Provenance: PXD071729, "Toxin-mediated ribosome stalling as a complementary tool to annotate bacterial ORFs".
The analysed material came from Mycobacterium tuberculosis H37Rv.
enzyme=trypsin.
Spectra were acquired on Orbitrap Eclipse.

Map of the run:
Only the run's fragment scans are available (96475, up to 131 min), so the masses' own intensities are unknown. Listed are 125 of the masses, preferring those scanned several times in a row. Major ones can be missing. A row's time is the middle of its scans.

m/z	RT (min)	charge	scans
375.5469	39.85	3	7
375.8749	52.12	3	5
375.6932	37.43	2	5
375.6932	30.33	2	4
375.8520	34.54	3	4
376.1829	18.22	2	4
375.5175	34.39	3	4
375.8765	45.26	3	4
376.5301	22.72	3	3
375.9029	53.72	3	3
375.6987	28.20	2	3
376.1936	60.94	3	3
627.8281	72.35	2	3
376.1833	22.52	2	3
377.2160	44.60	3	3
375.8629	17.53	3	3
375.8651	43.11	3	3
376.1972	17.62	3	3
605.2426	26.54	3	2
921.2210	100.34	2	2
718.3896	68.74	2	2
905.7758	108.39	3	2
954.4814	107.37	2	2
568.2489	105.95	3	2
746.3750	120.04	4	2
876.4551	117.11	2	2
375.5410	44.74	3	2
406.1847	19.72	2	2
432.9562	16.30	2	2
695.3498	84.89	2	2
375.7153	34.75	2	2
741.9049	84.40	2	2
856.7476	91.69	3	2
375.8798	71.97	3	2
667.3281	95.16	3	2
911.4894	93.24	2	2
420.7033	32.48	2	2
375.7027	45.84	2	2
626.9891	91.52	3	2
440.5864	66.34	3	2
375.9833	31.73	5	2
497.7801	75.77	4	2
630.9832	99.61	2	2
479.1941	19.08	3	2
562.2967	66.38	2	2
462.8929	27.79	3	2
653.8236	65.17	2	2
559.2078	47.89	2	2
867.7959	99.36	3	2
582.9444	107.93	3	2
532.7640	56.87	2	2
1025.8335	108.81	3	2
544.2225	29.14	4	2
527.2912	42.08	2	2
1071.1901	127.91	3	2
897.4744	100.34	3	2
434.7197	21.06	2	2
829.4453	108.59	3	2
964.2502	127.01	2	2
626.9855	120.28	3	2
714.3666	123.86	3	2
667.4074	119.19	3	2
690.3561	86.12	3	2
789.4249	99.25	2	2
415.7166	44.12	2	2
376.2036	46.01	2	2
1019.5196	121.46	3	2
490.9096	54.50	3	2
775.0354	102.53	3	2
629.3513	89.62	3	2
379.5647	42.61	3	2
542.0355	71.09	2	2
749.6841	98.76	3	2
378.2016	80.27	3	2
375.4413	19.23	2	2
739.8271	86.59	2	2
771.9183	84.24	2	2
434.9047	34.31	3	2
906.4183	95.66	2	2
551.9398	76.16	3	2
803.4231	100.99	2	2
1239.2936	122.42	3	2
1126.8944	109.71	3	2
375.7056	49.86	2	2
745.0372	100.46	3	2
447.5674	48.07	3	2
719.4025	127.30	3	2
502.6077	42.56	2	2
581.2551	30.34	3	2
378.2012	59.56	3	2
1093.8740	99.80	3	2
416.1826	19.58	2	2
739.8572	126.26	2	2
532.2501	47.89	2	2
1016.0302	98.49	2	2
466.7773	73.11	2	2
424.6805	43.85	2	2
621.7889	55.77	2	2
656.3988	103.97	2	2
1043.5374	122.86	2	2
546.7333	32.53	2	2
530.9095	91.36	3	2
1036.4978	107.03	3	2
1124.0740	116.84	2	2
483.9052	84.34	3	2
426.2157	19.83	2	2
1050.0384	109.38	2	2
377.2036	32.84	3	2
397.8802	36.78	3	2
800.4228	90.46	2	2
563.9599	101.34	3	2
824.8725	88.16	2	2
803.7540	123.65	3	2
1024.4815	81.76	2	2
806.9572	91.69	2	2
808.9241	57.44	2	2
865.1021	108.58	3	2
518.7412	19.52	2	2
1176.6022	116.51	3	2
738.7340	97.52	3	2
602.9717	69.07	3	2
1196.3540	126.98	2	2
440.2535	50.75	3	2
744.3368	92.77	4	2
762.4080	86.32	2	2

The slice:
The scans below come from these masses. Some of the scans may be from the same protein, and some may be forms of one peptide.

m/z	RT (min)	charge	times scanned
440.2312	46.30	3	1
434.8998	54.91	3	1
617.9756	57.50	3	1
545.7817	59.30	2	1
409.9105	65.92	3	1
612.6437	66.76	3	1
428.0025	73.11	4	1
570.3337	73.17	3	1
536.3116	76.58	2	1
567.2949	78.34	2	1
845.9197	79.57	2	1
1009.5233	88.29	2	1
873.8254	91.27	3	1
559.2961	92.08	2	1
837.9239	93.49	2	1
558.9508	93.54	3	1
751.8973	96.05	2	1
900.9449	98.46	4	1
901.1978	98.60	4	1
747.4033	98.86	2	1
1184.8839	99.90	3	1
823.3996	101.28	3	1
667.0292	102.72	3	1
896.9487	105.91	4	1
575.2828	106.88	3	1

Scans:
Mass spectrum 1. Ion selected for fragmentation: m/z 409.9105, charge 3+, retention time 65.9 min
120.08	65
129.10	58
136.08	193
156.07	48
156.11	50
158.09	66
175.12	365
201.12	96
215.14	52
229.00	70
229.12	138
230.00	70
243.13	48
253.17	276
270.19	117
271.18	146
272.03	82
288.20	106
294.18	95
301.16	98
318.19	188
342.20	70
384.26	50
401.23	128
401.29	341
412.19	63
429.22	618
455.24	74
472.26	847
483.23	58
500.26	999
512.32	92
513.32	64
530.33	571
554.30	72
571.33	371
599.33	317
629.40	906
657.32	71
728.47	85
Annotated peaks:
175.12  y(1) +R
288.20  y(2) +L
401.29  y(3) +L
530.33  y(4) +E
629.40  y(5) +V
728.47  y(6) +V
301.16  b(3) +RSG
429.22  b(4) +Q
500.26  b(5) +A
599.33  b(6) +V
158.09  y(1)-NH3
270.19  y(2)-H2O
271.18  y(2)-NH3
384.26  y(3)-NH3
512.32  y(4)-H2O
412.19  b(4)-NH3
483.23  b(5)-NH3
401.23  a(4)
472.26  a(5)
571.33  a(6)
201.12  int. VE-CO
215.14  int. EL-CO
229.12  int. VE
243.13  int. EL
342.20  int. VEL
Leading candidate: RSGQAVVELLR (confidence 0.99)
Protein: Dihydroxy-acid dehydratase (ilvD, P9WKJ5)

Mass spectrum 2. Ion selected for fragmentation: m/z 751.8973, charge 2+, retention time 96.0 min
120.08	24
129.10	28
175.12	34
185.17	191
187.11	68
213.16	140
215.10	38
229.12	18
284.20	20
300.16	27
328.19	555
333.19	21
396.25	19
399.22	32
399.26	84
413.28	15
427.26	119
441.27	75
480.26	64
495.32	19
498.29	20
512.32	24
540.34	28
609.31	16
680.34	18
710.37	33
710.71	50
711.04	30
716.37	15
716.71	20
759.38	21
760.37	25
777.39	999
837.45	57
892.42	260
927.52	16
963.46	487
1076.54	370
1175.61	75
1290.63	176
Annotated peaks:
175.12  y(1) +R
333.19  y(3) +AS
480.26  y(4) +F
680.34  y(6) +AE
777.39  y(7) +P
892.42  y(8) +D
963.46  y(9) +A
1076.54  y(10) +L
1175.61  y(11) +V
1290.63  y(12) +D
213.16  b(2) +VL
328.19  b(3) +D
427.26  b(4) +V
540.34  b(5) +L
759.38  y(7)-H2O
760.37  y(7)-NH3
185.17  a(2)
399.26  a(4)
187.11  int. DV-CO
215.10  int. DV
229.12  int. LD
284.20  int. VLA
300.16  int. LAD
441.27  int. LDVL
120.08  immonium F
Leading candidate: VLDVLADPAEFASR (confidence 0.99)
Protein: Dihydroxy-acid dehydratase (ilvD, P9WKJ5)

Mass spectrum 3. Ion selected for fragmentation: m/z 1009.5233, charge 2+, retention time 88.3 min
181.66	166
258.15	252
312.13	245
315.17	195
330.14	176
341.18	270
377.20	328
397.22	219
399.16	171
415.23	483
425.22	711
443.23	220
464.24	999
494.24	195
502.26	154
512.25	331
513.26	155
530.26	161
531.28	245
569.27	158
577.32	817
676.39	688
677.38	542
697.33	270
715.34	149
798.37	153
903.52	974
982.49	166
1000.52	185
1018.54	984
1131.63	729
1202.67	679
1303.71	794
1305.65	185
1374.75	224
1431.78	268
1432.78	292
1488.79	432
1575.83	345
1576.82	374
Annotated peaks:
377.20  y(3) +TEK
464.24  y(4) +S
577.32  y(5) +L
676.39  y(6) +V
903.52  y(9) +GGI
1018.54  y(10) +D
1131.63  y(11) +L
1202.67  y(12) +A
1303.71  y(13) +T
1374.75  y(14) +A
1431.78  y(15) +G
1488.79  y(16) +G
1575.83  y(17) +S
330.14  b(5)
443.23  b(6) +L
715.34  b(10)
1000.52  b(13) +TAL
258.15  y(2)-H2O
312.13  b(5)-H2O
425.22  b(6)-H2O
512.25  b(7)-H2O
569.27  b(8)-H2O
697.33  b(10)-H2O
798.37  b(11)-H2O
982.49  b(13)-H2O
415.23  a(6)
315.17  int. GSGL
1432.78  y(15) iso1
1576.82  y(17) iso1
Leading candidate: GAGSGLSGGATALDGGIVLSTEK (confidence 0.99)
Protein: Probable oxidoreductase (Rv1257c, Q11061)

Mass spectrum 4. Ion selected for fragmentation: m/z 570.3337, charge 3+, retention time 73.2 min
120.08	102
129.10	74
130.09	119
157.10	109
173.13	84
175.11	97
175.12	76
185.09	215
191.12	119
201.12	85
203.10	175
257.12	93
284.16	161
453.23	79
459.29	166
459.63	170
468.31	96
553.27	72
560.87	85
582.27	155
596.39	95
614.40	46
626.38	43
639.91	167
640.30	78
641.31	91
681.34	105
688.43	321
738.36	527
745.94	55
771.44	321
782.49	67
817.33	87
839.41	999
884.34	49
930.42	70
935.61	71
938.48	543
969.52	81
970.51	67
Annotated peaks:
175.12  y(1) +R
935.61  y(8)
468.31  y(8)++
560.87  y(10)++ +GK
596.39  y(11)++ +A
639.91  y(12)++ +S
688.43  y(13)++ +P
459.29  y(13)+++
745.94  y(14)++ +D
191.12  a(2)
120.08  immonium F
459.63  y(13)+++ iso1
Leading candidate: AFDPSAGKPLAIIRPR (confidence 0.90)
Protein: Probable oxidoreductase (Rv1257c, Q11061)

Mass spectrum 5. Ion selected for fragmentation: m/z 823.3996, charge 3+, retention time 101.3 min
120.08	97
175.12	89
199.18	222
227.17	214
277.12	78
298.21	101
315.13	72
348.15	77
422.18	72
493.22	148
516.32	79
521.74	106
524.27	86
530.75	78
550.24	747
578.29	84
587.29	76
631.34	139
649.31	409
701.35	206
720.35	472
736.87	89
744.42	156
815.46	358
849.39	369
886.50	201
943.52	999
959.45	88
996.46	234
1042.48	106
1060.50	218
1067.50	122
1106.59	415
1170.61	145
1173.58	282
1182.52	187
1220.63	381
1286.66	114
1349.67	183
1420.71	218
Annotated peaks:
175.12  y(1) +R
422.18  y(3) +C[+57.0215]S
493.22  y(4) +A
550.24  y(5) +G
649.31  y(6) +V
720.35  y(7) +A
849.39  y(8) +E
996.46  y(9) +F
1067.50  y(10) +A
1182.52  y(11) +D
1060.50  b(10)
530.75  b(10)++
1173.58  b(11) +I
587.29  b(11)++
1286.66  b(12) +I
701.35  b(13)++ +D
736.87  b(14)++ +A
1042.48  b(10)-H2O
521.74  b(10)-H2O++
578.29  b(11)-H2O++
277.12  int. FE
348.15  int. AFE
120.08  immonium F
Leading candidate: LSDGSERDVTIIDAFEAVGAC[+57.0215]SR (confidence 0.99)
Protein: Dihydroxy-acid dehydratase (ilvD, P9WKJ5)
Apparently also in the isolation window: LLAENYGAAIDEVLR, charge 2, m/z 823.94; its peaks: b(2) 227.17, b(3) 298.21, y(4) 516.32, y(5) 631.34, y(6) 744.42, y(7) 815.46, y(8) 886.50, y(9) 943.52, y(10) 1106.59, y(11) 1220.63, y(12) 1349.67, y(13) 1420.71

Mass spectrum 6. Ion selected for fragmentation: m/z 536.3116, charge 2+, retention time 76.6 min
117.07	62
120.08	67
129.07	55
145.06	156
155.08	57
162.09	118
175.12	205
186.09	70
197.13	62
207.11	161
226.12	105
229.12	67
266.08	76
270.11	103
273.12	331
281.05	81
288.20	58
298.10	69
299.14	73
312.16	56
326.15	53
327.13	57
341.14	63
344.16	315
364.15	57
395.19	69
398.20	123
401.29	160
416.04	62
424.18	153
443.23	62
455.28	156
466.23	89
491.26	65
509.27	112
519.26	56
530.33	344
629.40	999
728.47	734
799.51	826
Against scan 1, this peptide measures about 156.10 Da lighter. The peaks in common include that scan's y(1), y(2), y(3), y(4), y(5) and y(6). Shifted by that mass: scan 1's b(3) to 145.06 (b(2) here), b(4) to 273.12 (b(3) here), b(5) to 344.16 (b(4) here), b(6) to 443.23 (b(5) here).
Annotated peaks:
175.12  y(1) +R
288.20  y(2) +L
401.29  y(3) +L
530.33  y(4) +E
629.40  y(5) +V
728.47  y(6) +V
799.51  y(7) +A
145.06  b(2) +SG
273.12  b(3) +Q
344.16  b(4) +A
443.23  b(5) +V
455.28  y(8)-H2O++
326.15  b(4)-H2O
327.13  b(4)-NH3
117.07  a(2)
186.09  int. GQ
229.12  int. VE
Leading candidate: SGQAVVELLR (confidence 0.99)
Protein: Dihydroxy-acid dehydratase (ilvD, P9WKJ5)

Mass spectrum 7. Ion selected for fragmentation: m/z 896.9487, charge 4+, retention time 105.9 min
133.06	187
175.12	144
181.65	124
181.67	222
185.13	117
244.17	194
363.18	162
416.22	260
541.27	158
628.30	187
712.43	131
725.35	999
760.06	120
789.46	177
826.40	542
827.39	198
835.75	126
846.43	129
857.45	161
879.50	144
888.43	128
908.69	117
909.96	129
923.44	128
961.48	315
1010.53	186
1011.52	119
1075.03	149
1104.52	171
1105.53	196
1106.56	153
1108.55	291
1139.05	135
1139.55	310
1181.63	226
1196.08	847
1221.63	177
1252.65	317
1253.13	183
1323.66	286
Annotated peaks:
416.22  y(4)
628.30  y(6) +PD
725.35  y(7) +P
363.18  y(7)++
826.40  y(8) +T
1010.53  y(10) +AI
541.27  y(11)++ +A
185.13  b(2) +AL
1139.05  b(22)++
1196.08  b(23)++ +N
1323.66  b(26)++ +LAA
1139.55  b(22)++ iso1
Leading candidate: ALLDAGLLHGDC[+57.0215]LTVTGHTMAENLAAITPPDPDGK (confidence 0.90)
Protein: Dihydroxy-acid dehydratase (ilvD, P9WKJ5)

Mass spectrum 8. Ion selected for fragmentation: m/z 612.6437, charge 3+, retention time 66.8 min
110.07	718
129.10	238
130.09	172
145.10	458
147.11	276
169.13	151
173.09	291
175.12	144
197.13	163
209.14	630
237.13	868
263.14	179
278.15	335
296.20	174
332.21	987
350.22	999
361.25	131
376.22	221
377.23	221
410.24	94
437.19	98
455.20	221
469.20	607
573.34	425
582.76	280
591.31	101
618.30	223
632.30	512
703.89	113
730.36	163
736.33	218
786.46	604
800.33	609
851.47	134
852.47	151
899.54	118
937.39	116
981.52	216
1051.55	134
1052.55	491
Annotated peaks:
147.11  y(1) +K
278.15  y(2) +M
377.23  y(3) +V
573.34  y(5) +PV
786.46  y(8) +GGV
899.54  y(9) +I
237.13  b(2) +HV
800.33  b(7)
937.39  b(8) +H
469.20  b(8)++
582.76  b(11)++ +IGG
632.30  b(12)++ +V
730.36  b(14)++ +PV
129.10  y(1)-H2O
130.09  y(1)-NH3
736.33  b(7)-CH4SO
209.14  a(2)
591.31  parent-CH4SO+++
169.13  int. VP-CO
197.13  int. VP
296.20  int. VPV
110.07  immonium H
Leading candidate: HVM[+15.9949]SDVDHIGGVPVVMK (confidence 0.99)
Protein: Dihydroxy-acid dehydratase (ilvD, P9WKJ5)

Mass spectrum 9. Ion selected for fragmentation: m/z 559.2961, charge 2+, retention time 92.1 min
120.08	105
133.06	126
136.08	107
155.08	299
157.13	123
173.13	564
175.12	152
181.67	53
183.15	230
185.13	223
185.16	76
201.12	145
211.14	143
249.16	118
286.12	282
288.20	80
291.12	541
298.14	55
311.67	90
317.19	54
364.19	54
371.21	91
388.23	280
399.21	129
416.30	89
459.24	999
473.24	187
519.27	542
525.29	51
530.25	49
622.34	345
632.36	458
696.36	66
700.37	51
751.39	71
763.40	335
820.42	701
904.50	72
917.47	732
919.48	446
Annotated peaks:
175.12  y(1) +R
317.19  y(3) +AA
388.23  y(4) +A
519.27  y(5) +M
632.36  y(6) +L
763.40  y(7) +M
820.42  y(8) +G
917.47  y(9) +P
459.24  y(9)++
201.12  b(2) +SL
173.13  a(2)
155.08  int. PG
183.15  int. LP-CO
211.14  int. LP
286.12  int. PGM
399.21  int. LPGM
530.25  int. PGMLM
Leading candidate: SLPGMLMAAAR (confidence 0.99)
Protein: Dihydroxy-acid dehydratase (ilvD, P9WKJ5)

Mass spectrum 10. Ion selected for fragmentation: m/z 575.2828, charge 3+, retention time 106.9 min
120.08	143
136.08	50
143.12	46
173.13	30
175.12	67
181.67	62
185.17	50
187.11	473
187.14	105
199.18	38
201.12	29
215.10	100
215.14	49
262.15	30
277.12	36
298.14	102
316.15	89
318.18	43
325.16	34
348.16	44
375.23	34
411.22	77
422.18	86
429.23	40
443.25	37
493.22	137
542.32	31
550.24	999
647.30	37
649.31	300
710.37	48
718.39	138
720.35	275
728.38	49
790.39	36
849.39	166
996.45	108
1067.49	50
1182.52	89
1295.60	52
Relative to scan 5, this peptide measures about 744.35 Da lighter. Shared peaks include scan 5's y(4), y(5), y(6), y(7), y(8), y(9), y(10) and y(11). Moved by the same mass: scan 5's b(10) to 316.15 (b(3) here), b(11) to 429.23 (b(4) here), b(12) to 542.32 (b(5) here).
Annotated peaks:
175.12  y(1) +R
262.15  y(2) +S
422.18  y(3) +C[+57.0215]
493.22  y(4) +A
550.24  y(5) +G
649.31  y(6) +V
325.16  y(6)++
720.35  y(7) +A
849.39  y(8) +E
996.45  y(9) +F
1067.49  y(10) +A
1182.52  y(11) +D
1295.60  y(12) +I
215.10  b(2) +DV
316.15  b(3) +T
429.23  b(4) +I
542.32  b(5) +I
728.38  b(7) +DA
298.14  b(3)-H2O
411.22  b(4)-H2O
710.37  b(7)-H2O
187.11  a(2)
173.13  int. VT-CO
187.14  int. TI-CO
201.12  int. VT
215.14  int. TI
277.12  int. FE
348.16  int. AFE
443.25  int. TIID
120.08  immonium F
Leading candidate: DVTIIDAFEAVGAC[+57.0215]SR (confidence 0.99)
Protein: Dihydroxy-acid dehydratase (ilvD, P9WKJ5)

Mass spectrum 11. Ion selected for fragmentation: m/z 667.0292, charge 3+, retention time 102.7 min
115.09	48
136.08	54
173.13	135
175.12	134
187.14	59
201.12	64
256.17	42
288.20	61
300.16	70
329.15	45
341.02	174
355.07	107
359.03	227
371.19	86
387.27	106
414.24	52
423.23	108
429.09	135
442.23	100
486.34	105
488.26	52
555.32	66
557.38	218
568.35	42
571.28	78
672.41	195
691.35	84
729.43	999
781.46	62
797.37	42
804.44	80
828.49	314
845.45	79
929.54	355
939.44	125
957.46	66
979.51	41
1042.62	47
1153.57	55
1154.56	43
Annotated peaks:
175.12  y(1) +R
288.20  y(2) +I
387.27  y(3) +V
486.34  y(4) +V
557.38  y(5) +A
672.41  y(6) +D
729.43  y(7) +G
828.49  y(8) +V
929.54  y(9) +T
1042.62  y(10) +I
256.17  b(3) +AAL
371.19  b(4) +D
442.23  b(5) +A
555.32  b(6) +L
957.46  b(10)
939.44  b(10)-H2O
1153.57  b(12)-H2O
115.09  a(2)
414.24  a(5)
173.13  int. TV-CO
201.12  int. TV
300.16  int. ALD
Leading candidate: AALDALEDGTITVGDAVVIR (confidence 0.99)
Protein: Dihydroxy-acid dehydratase (ilvD, P9WKJ5)

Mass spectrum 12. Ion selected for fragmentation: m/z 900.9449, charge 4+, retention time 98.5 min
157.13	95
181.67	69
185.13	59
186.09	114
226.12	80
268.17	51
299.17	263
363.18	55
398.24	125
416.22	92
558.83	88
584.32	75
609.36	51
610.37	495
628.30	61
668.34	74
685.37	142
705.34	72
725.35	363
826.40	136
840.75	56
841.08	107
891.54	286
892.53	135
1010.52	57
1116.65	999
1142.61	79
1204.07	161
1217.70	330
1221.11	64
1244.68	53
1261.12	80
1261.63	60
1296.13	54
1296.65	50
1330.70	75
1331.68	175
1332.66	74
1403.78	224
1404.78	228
Compared with scan 7, this peptide measures about 15.98 Da heavier. Shared peaks include that scan's b(2), y(4), y(6), y(7), y(7)++, y(8) and y(10). Shifted by that mass, divided by the ion's charge: that scan's b(23)++ to 1204.07.
Annotated peaks:
416.22  y(4)
628.30  y(6) +PD
725.35  y(7) +P
363.18  y(7)++
826.40  y(8) +T
1010.52  y(10) +AI
185.13  b(2) +AL
1204.07  b(23)++
840.75  b(24)+++ +L
1296.13  b(25)++ +A
157.13  a(2)
841.08  b(24)+++ iso1
Leading candidate: ALLDAGLLHGDC[+57.0215]LTVTGHTM[+15.9949]AENLAAITPPDPDGK (confidence 0.90)
Protein: Dihydroxy-acid dehydratase (ilvD, P9WKJ5)
Apparently also in the isolation window: ANLVWTPQPALPPQLR, charge 2, m/z 901.01; its peaks: b(2) 186.09, b(3) 299.17, b(4) 398.24, b(5) 584.32, y(5) 610.37, b(6) 685.37, y(8) 891.54, y(10) 1116.65, y(11) 1217.70, y(12) 1403.78

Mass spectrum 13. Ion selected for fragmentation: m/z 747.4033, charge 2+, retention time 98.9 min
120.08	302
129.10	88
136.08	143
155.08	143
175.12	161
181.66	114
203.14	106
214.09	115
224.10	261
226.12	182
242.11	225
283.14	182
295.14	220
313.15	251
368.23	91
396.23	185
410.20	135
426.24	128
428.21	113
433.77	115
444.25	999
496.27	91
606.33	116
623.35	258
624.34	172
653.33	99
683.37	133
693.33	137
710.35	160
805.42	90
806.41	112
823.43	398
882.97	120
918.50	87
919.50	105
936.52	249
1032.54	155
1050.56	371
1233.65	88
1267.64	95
Annotated peaks:
203.14  y(2) +AI
444.25  y(5) +PGS
428.21  b(4)
653.33  b(6) +PQ
710.35  b(7) +G
823.43  b(8) +I
936.52  b(9) +L
1050.56  b(10) +N
426.24  y(5)-H2O
410.20  b(4)-H2O
693.33  b(7)-NH3
805.42  b(8)-H2O
806.41  b(8)-NH3
918.50  b(9)-H2O
919.50  b(9)-NH3
1032.54  b(10)-H2O
155.08  int. PG
224.10  int. PGS-H2O
226.12  int. PQ
242.11  int. PGS
283.14  int. PQG
313.15  int. PGSA
396.23  int. PQGI
623.35  int. PQGILN
Leading candidate: QALDPQGILNPGSAI (confidence 0.99)
Protein: Probable oxidoreductase (Rv1257c, Q11061)

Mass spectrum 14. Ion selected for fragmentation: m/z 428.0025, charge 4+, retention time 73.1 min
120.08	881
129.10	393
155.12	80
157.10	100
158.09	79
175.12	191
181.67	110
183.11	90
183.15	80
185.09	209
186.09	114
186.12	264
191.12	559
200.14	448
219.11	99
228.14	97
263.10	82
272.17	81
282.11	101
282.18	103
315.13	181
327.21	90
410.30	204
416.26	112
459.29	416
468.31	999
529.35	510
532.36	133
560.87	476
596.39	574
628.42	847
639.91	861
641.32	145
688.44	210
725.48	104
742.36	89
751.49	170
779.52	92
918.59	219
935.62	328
The same neutral mass as scan 4, at another charge and at about the same time. Recurring here: that scan's y(1), y(8), y(8)++, y(10)++, y(11)++, y(12)++, y(13)++ and y(13)+++.
Annotated peaks:
175.12  y(1) +R
272.17  y(2) +P
725.48  y(6)
935.62  y(8) +PL
468.31  y(8)++
532.36  y(9)++ +K
560.87  y(10)++ +G
596.39  y(11)++ +A
639.91  y(12)++ +S
688.44  y(13)++ +P
459.29  y(13)+++
219.11  b(2) +AF
158.09  y(1)-NH3
918.59  y(8)-NH3
191.12  a(2)
157.10  int. PS-CO
185.09  int. PS
186.12  int. GK
263.10  int. FD
282.18  int. PLA
120.08  immonium F
Leading candidate: AFDPSAGKPLAIIRPR (confidence 0.99)
Protein: Probable oxidoreductase (Rv1257c, Q11061)

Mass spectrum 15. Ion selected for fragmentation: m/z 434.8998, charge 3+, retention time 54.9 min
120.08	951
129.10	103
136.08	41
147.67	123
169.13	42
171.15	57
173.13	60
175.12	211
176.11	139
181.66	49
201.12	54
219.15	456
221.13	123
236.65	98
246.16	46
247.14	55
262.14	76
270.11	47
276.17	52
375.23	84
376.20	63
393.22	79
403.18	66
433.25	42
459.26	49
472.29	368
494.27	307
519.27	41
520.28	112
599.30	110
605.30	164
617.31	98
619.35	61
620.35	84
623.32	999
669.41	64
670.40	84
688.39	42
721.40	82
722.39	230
Annotated peaks:
175.12  y(1) +R
276.17  y(2) +T
375.23  y(3) +V
472.29  y(4) +P
236.65  y(4)++
403.18  b(3) +MRD
617.31  b(5) +IT
599.30  b(5)-H2O
Leading candidate: MRDITVDPVTR (confidence 0.99)
Protein: Probable oxidoreductase (Rv1257c, Q11061)

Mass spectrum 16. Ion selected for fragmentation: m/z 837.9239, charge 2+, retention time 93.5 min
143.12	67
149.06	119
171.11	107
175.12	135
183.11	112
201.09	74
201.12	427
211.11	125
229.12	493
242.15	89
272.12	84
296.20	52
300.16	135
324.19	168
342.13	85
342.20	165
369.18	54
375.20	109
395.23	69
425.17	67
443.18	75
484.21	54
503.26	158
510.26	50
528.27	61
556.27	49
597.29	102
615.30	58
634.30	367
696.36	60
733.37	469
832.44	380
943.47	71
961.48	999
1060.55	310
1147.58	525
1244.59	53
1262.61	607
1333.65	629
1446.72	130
Annotated peaks:
175.12  y(1) +R
375.20  y(3) +AE
503.26  y(4) +Q
634.30  y(5) +M
733.37  y(6) +V
832.44  y(7) +V
961.48  y(8) +E
1060.55  y(9) +V
1147.58  y(10) +S
1262.61  y(11) +D
1333.65  y(12) +A
1446.72  y(13) +I
229.12  b(2) +EV
342.20  b(3) +I
528.27  b(5) +AD
615.30  b(6) +S
943.47  y(8)-H2O
1244.59  y(11)-H2O
211.11  b(2)-H2O
324.19  b(3)-H2O
395.23  b(4)-H2O
510.26  b(5)-H2O
597.29  b(6)-H2O
696.36  b(7)-H2O
201.12  a(2)
201.09  int. AE
300.16  int. IAD
Leading candidate: EVIADSVEVVMQAER (confidence 0.99)
Protein: Dihydroxy-acid dehydratase (ilvD, P9WKJ5)

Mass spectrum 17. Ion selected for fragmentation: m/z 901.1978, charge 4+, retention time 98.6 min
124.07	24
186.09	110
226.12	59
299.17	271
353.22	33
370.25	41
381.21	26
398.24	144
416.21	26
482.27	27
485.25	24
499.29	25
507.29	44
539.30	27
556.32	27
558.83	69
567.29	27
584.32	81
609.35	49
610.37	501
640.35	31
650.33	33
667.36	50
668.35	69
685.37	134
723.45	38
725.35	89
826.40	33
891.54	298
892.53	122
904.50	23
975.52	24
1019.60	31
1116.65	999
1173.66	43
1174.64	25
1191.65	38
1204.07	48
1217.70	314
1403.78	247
Annotated peaks:
416.21  y(4)
725.35  y(7) +PPD
826.40  y(8) +T
1204.07  b(23)++
Leading candidate: ALLDAGLLHGDC[+57.0215]LTVTGHTM[+15.9949]AENLAAITPPDPDGK at M+1 (confidence 0.60)
Protein: Dihydroxy-acid dehydratase (ilvD, P9WKJ5), if the peptide is right

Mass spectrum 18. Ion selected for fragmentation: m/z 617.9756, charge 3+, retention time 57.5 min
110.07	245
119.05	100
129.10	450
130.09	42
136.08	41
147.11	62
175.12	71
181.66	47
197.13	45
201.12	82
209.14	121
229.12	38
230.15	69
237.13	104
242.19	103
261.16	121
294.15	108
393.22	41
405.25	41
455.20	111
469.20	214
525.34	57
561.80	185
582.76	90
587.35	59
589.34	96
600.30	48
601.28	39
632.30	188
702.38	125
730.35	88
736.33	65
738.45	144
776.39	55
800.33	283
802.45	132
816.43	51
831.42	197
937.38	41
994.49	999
Compared with scan 8, the neutral mass is about 16.00 Da heavier. Recurring here: scan 8's b(2), b(7), b(8), b(8)++, b(11)++, b(12)++, b(14)++ and y(1). Moved by the same mass: scan 8's y(2) to 294.15, y(3) to 393.22, y(5) to 589.34, y(8) to 802.45.
Annotated peaks:
147.11  y(1) +K
294.15  y(2) +M[+15.9949]
393.22  y(3) +V
589.34  y(5) +PV
802.45  y(8) +GGV
237.13  b(2) +HV
800.33  b(7)
937.38  b(8) +H
469.20  b(8)++
582.76  b(11)++ +IGG
632.30  b(12)++ +V
730.35  b(14)++ +PV
129.10  y(1)-H2O
130.09  y(1)-NH3
230.15  y(2)-CH4SO
525.34  y(5)-CH4SO
738.45  y(8)-CH4SO
736.33  b(7)-CH4SO
209.14  a(2)
110.07  immonium H
Leading candidate: HVM[+15.9949]SDVDHIGGVPVVM[+15.9949]K (confidence 0.99)
Protein: Dihydroxy-acid dehydratase (ilvD, P9WKJ5)

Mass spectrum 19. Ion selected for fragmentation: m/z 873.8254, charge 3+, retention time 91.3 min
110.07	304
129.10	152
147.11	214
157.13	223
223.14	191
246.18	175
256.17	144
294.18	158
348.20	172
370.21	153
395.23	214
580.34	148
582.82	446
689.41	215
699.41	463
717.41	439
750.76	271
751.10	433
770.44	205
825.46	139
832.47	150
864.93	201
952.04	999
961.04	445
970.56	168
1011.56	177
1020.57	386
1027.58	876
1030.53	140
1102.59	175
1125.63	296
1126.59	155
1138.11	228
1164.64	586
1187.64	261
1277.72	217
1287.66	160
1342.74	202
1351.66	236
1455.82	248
Annotated peaks:
147.11  y(1) +K
246.18  y(2) +V
699.41  y(7)
770.44  y(8) +A
970.56  y(10) +SL
1027.58  y(11) +G
1164.64  y(12) +H
582.82  y(12)++
1277.72  y(13) +L
952.04  y(20)++
1020.57  y(21)++ +H
1125.63  y(23)++ +PI
256.17  b(3) +ALA
370.21  b(4) +N
580.34  b(6) +PI
717.41  b(7) +H
1342.74  b(14)
1455.82  b(15) +L
825.46  b(17)++ +HG
961.04  b(20)++ +SLA
1102.59  b(23)++ +PEG
1138.11  b(24)++ +A
1187.64  b(25)++ +V
129.10  y(1)-H2O
1011.56  y(21)-H2O++
157.13  a(2)
689.41  a(7)
348.20  int. PIH
110.07  immonium H
Leading candidate: ALANPIHPSGGITILHGSLAPEGAVVK (confidence 0.99)
Protein: Dihydroxy-acid dehydratase (ilvD, P9WKJ5)

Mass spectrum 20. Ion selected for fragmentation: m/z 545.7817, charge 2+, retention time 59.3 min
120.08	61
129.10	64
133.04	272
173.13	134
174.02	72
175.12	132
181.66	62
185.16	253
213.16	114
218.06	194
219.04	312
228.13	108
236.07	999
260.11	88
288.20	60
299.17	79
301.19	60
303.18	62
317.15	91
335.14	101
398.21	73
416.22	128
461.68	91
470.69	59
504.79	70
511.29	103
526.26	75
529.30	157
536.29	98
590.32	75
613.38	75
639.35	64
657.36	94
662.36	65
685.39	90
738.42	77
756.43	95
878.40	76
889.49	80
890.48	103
Annotated peaks:
236.07  y(2) +C[+57.0215]G
335.14  y(3) +V
878.40  y(10)
213.16  b(2) +LV
529.30  b(6)
685.39  b(8) +VG
756.43  b(9) +A
218.06  y(2)-H2O
511.29  b(6)-H2O
738.42  b(9)-H2O
185.16  a(2)
228.13  int. AVG
260.11  int. VC[+57.0215]
299.17  int. AAVG
317.15  int. SSAA
133.04  immonium C(cam)
Leading candidate: LVSSAAVGAVC[+57.0215]G (confidence 0.90)
Protein: Dihydroxy-acid dehydratase (ilvD, P9WKJ5)

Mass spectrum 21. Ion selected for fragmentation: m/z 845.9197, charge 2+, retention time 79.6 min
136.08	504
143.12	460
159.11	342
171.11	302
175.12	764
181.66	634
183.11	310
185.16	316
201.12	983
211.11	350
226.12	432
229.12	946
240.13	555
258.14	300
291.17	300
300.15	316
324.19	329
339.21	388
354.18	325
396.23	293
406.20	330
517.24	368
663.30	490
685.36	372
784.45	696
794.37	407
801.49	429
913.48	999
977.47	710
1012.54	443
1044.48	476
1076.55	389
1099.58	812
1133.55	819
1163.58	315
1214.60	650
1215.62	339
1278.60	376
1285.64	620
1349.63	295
Relative to scan 16, the neutral mass is about 15.99 Da heavier. The peaks in common include that scan's b(2) and y(1). Shifted by that mass: that scan's y(8) to 977.47, y(9) to 1076.55, y(10) to 1163.58, y(11) to 1278.60, y(12) to 1349.63.
Annotated peaks:
175.12  y(1) +R
977.47  y(8)
1076.55  y(9) +V
1163.58  y(10) +S
1278.60  y(11) +D
1349.63  y(12) +A
229.12  b(2) +EV
685.36  y(6)-CH4SO
913.48  y(8)-CH4SO
1012.54  y(9)-CH4SO
1099.58  y(10)-CH4SO
1214.60  y(11)-CH4SO
1285.64  y(12)-CH4SO
211.11  b(2)-H2O
324.19  b(3)-H2O
201.12  a(2)
300.15  int. IAD
Leading candidate: EVIADSVEVVM[+15.9949]QAER (confidence 0.99)
Protein: Dihydroxy-acid dehydratase (ilvD, P9WKJ5)

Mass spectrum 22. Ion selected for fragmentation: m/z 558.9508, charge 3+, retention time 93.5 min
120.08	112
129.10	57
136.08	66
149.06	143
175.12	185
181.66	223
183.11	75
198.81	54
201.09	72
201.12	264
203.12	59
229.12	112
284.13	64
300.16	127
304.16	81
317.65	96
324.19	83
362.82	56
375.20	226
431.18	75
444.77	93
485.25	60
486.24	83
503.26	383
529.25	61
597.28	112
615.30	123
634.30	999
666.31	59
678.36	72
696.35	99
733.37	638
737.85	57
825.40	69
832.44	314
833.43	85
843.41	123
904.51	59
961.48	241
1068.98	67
The same neutral mass as scan 16, at another charge and at about the same time. Recurring here: that scan's b(6), y(1), y(3), y(4), y(5), y(6), y(7) and y(8).
Annotated peaks:
175.12  y(1) +R
304.16  y(2) +E
375.20  y(3) +A
503.26  y(4) +Q
634.30  y(5) +M
317.65  y(5)++
733.37  y(6) +V
832.44  y(7) +V
961.48  y(8) +E
229.12  b(2) +EV
615.30  b(6)
843.41  b(8) +VE
485.25  y(4)-H2O
486.24  y(4)-NH3
324.19  b(3)-H2O
597.28  b(6)-H2O
825.40  b(8)-H2O
201.12  a(2)
201.09  int. AE
300.16  int. IAD
431.18  int. DSVE
Leading candidate: EVIADSVEVVMQAER (confidence 0.99)
Protein: Dihydroxy-acid dehydratase (ilvD, P9WKJ5)

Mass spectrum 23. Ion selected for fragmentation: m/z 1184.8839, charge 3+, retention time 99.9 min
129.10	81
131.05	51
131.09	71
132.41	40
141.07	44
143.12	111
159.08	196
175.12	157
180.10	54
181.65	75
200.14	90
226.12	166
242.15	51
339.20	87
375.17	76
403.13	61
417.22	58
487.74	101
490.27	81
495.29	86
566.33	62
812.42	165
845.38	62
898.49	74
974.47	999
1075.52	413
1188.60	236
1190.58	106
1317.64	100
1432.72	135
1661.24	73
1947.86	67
Annotated peaks:
175.12  y(1) +R
490.27  y(4) +SLD
974.47  y(8)
487.74  y(8)++
1075.52  y(9) +T
1188.60  y(10) +I
1317.64  y(11) +E
375.17  b(4)
845.38  b(16)++
143.12  a(2)
200.14  a(3)
226.12  int. PQ
242.15  int. QI
339.20  int. PQI
495.29  int. PQIGV
566.33  int. PQIGVA
Leading candidate: AVGM[+15.9949]DDEDFAKPQIGVASSWNEITPC[+57.0215]NLSLDR at M+1 (confidence 0.45) / AVGM[+15.9949]DDEDFAKPQIGVASSWN[+0.9840]EITPC[+57.0215]NLSLDR (confidence 0.40)
Deamidation and a 13C precursor both add about 1 Da.
Protein: Dihydroxy-acid dehydratase (ilvD, P9WKJ5)

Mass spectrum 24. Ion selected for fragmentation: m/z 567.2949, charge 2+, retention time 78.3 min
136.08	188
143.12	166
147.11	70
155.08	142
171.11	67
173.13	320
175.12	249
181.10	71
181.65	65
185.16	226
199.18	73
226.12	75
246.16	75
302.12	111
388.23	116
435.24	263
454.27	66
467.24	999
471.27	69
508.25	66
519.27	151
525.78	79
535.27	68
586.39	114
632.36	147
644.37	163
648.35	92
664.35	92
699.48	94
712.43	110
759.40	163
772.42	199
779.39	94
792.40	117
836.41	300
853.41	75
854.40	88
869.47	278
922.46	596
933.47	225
Relative to scan 9, the neutral mass is about 16.00 Da heavier. Recurring here: scan 9's y(1), y(4), y(5) and y(6). Moved by the same mass, divided by the ion's charge: scan 9's y(7) to 779.39, y(8) to 836.41, y(9) to 933.47, y(9)++ to 467.24.
Annotated peaks:
175.12  y(1) +R
246.16  y(2) +A
388.23  y(4) +AA
519.27  y(5) +M
632.36  y(6) +L
779.39  y(7) +M[+15.9949]
836.41  y(8) +G
933.47  y(9) +P
467.24  y(9)++
772.42  y(8)-CH4SO
869.47  y(9)-CH4SO
435.24  y(9)-CH4SO++
173.13  a(2)
302.12  int. PGM[+15.9949]
Leading candidate: SLPGM[+15.9949]LMAAAR (confidence 0.75) / SLPGMLM[+15.9949]AAAR (confidence 0.25)
The doubt is over which residue is modified.
Protein: Dihydroxy-acid dehydratase (ilvD, P9WKJ5)

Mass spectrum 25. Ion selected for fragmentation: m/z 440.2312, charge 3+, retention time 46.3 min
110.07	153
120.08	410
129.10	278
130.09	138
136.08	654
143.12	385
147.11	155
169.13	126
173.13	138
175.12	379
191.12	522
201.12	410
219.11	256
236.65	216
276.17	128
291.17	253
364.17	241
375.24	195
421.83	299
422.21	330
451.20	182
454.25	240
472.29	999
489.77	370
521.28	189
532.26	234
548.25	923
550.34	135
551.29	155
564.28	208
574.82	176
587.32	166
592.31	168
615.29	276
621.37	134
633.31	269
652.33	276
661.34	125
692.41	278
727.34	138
Compared with scan 15, the neutral mass is about 15.99 Da heavier. Recurring here: scan 15's y(1), y(2), y(3), y(4) and y(4)++. Shifted by that mass: scan 15's b(5) to 633.31.
Annotated peaks:
175.12  y(1) +R
276.17  y(2) +T
375.24  y(3) +V
472.29  y(4) +P
236.65  y(4)++
587.32  y(5) +D
532.26  b(4)
633.31  b(5) +T
615.29  b(5)-H2O
564.28  b(10)-NH3++
Leading candidate: M[+15.9949]RDITVDPVTR (confidence 0.99)
Protein: Probable oxidoreductase (Rv1257c, Q11061)

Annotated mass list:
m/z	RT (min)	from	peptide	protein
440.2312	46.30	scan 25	M[+15.9949]RDITVDPVTR	Probable oxidoreductase (Q11061)
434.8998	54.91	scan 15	MRDITVDPVTR	Probable oxidoreductase (Q11061)
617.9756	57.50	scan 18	HVM[+15.9949]SDVDHIGGVPVVM[+15.9949]K	ilvD
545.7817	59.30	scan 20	LVSSAAVGAVC[+57.0215]G	ilvD
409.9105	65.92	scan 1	RSGQAVVELLR	ilvD
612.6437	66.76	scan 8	HVM[+15.9949]SDVDHIGGVPVVMK	ilvD
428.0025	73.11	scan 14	AFDPSAGKPLAIIRPR	Probable oxidoreductase (Q11061)
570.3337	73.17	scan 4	AFDPSAGKPLAIIRPR	Probable oxidoreductase (Q11061)
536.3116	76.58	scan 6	SGQAVVELLR	ilvD
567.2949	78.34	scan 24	SLPGM[+15.9949]LMAAAR (site uncertain)	ilvD
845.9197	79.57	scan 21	EVIADSVEVVM[+15.9949]QAER	ilvD
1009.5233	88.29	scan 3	GAGSGLSGGATALDGGIVLSTEK	Probable oxidoreductase (Q11061)
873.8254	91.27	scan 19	ALANPIHPSGGITILHGSLAPEGAVVK	ilvD
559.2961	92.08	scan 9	SLPGMLMAAAR	ilvD
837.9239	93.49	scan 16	EVIADSVEVVMQAER	ilvD
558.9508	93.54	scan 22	EVIADSVEVVMQAER	ilvD
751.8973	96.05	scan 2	VLDVLADPAEFASR	ilvD
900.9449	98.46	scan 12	ALLDAGLLHGDC[+57.0215]LTVTGHTM[+15.9949]AENLAAITPPDPDGK	ilvD
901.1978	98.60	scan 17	ALLDAGLLHGDC[+57.0215]LTVTGHTM[+15.9949]AENLAAITPPDPDGK at M+1 (uncertain)	ilvD, if the peptide is right
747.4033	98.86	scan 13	QALDPQGILNPGSAI	Probable oxidoreductase (Q11061)
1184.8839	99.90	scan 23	AVGM[+15.9949]DDEDFAKPQIGVASSWNEITPC[+57.0215]NLSLDR at M+1 (uncertain)	ilvD
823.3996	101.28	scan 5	LSDGSERDVTIIDAFEAVGAC[+57.0215]SR	ilvD
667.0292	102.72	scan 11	AALDALEDGTITVGDAVVIR	ilvD
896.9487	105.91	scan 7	ALLDAGLLHGDC[+57.0215]LTVTGHTMAENLAAITPPDPDGK	ilvD
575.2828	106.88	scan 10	DVTIIDAFEAVGAC[+57.0215]SR	ilvD

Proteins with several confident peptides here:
- Scans 1, 2, 5, 6, 7, 8, 9, 10, 11, 12, 16, 18, 19, 20, 21, 22, 23 and 24: 13 peptides of Dihydroxy-acid dehydratase (ilvD, P9WKJ5). These scans cover residues 39-70, 113-127, 140-150, 170-192, 253-263, 332-383, 387-413, 434-453, 529-542 and 564-575 of its 575 residues. Scan 17 may belong here too.
- Scans 3, 4, 13, 14, 15 and 25: 4 peptides of Probable oxidoreductase (Rv1257c, Q11061). These scans cover residues 33-48, 71-104 and 441-455 of its 455 residues.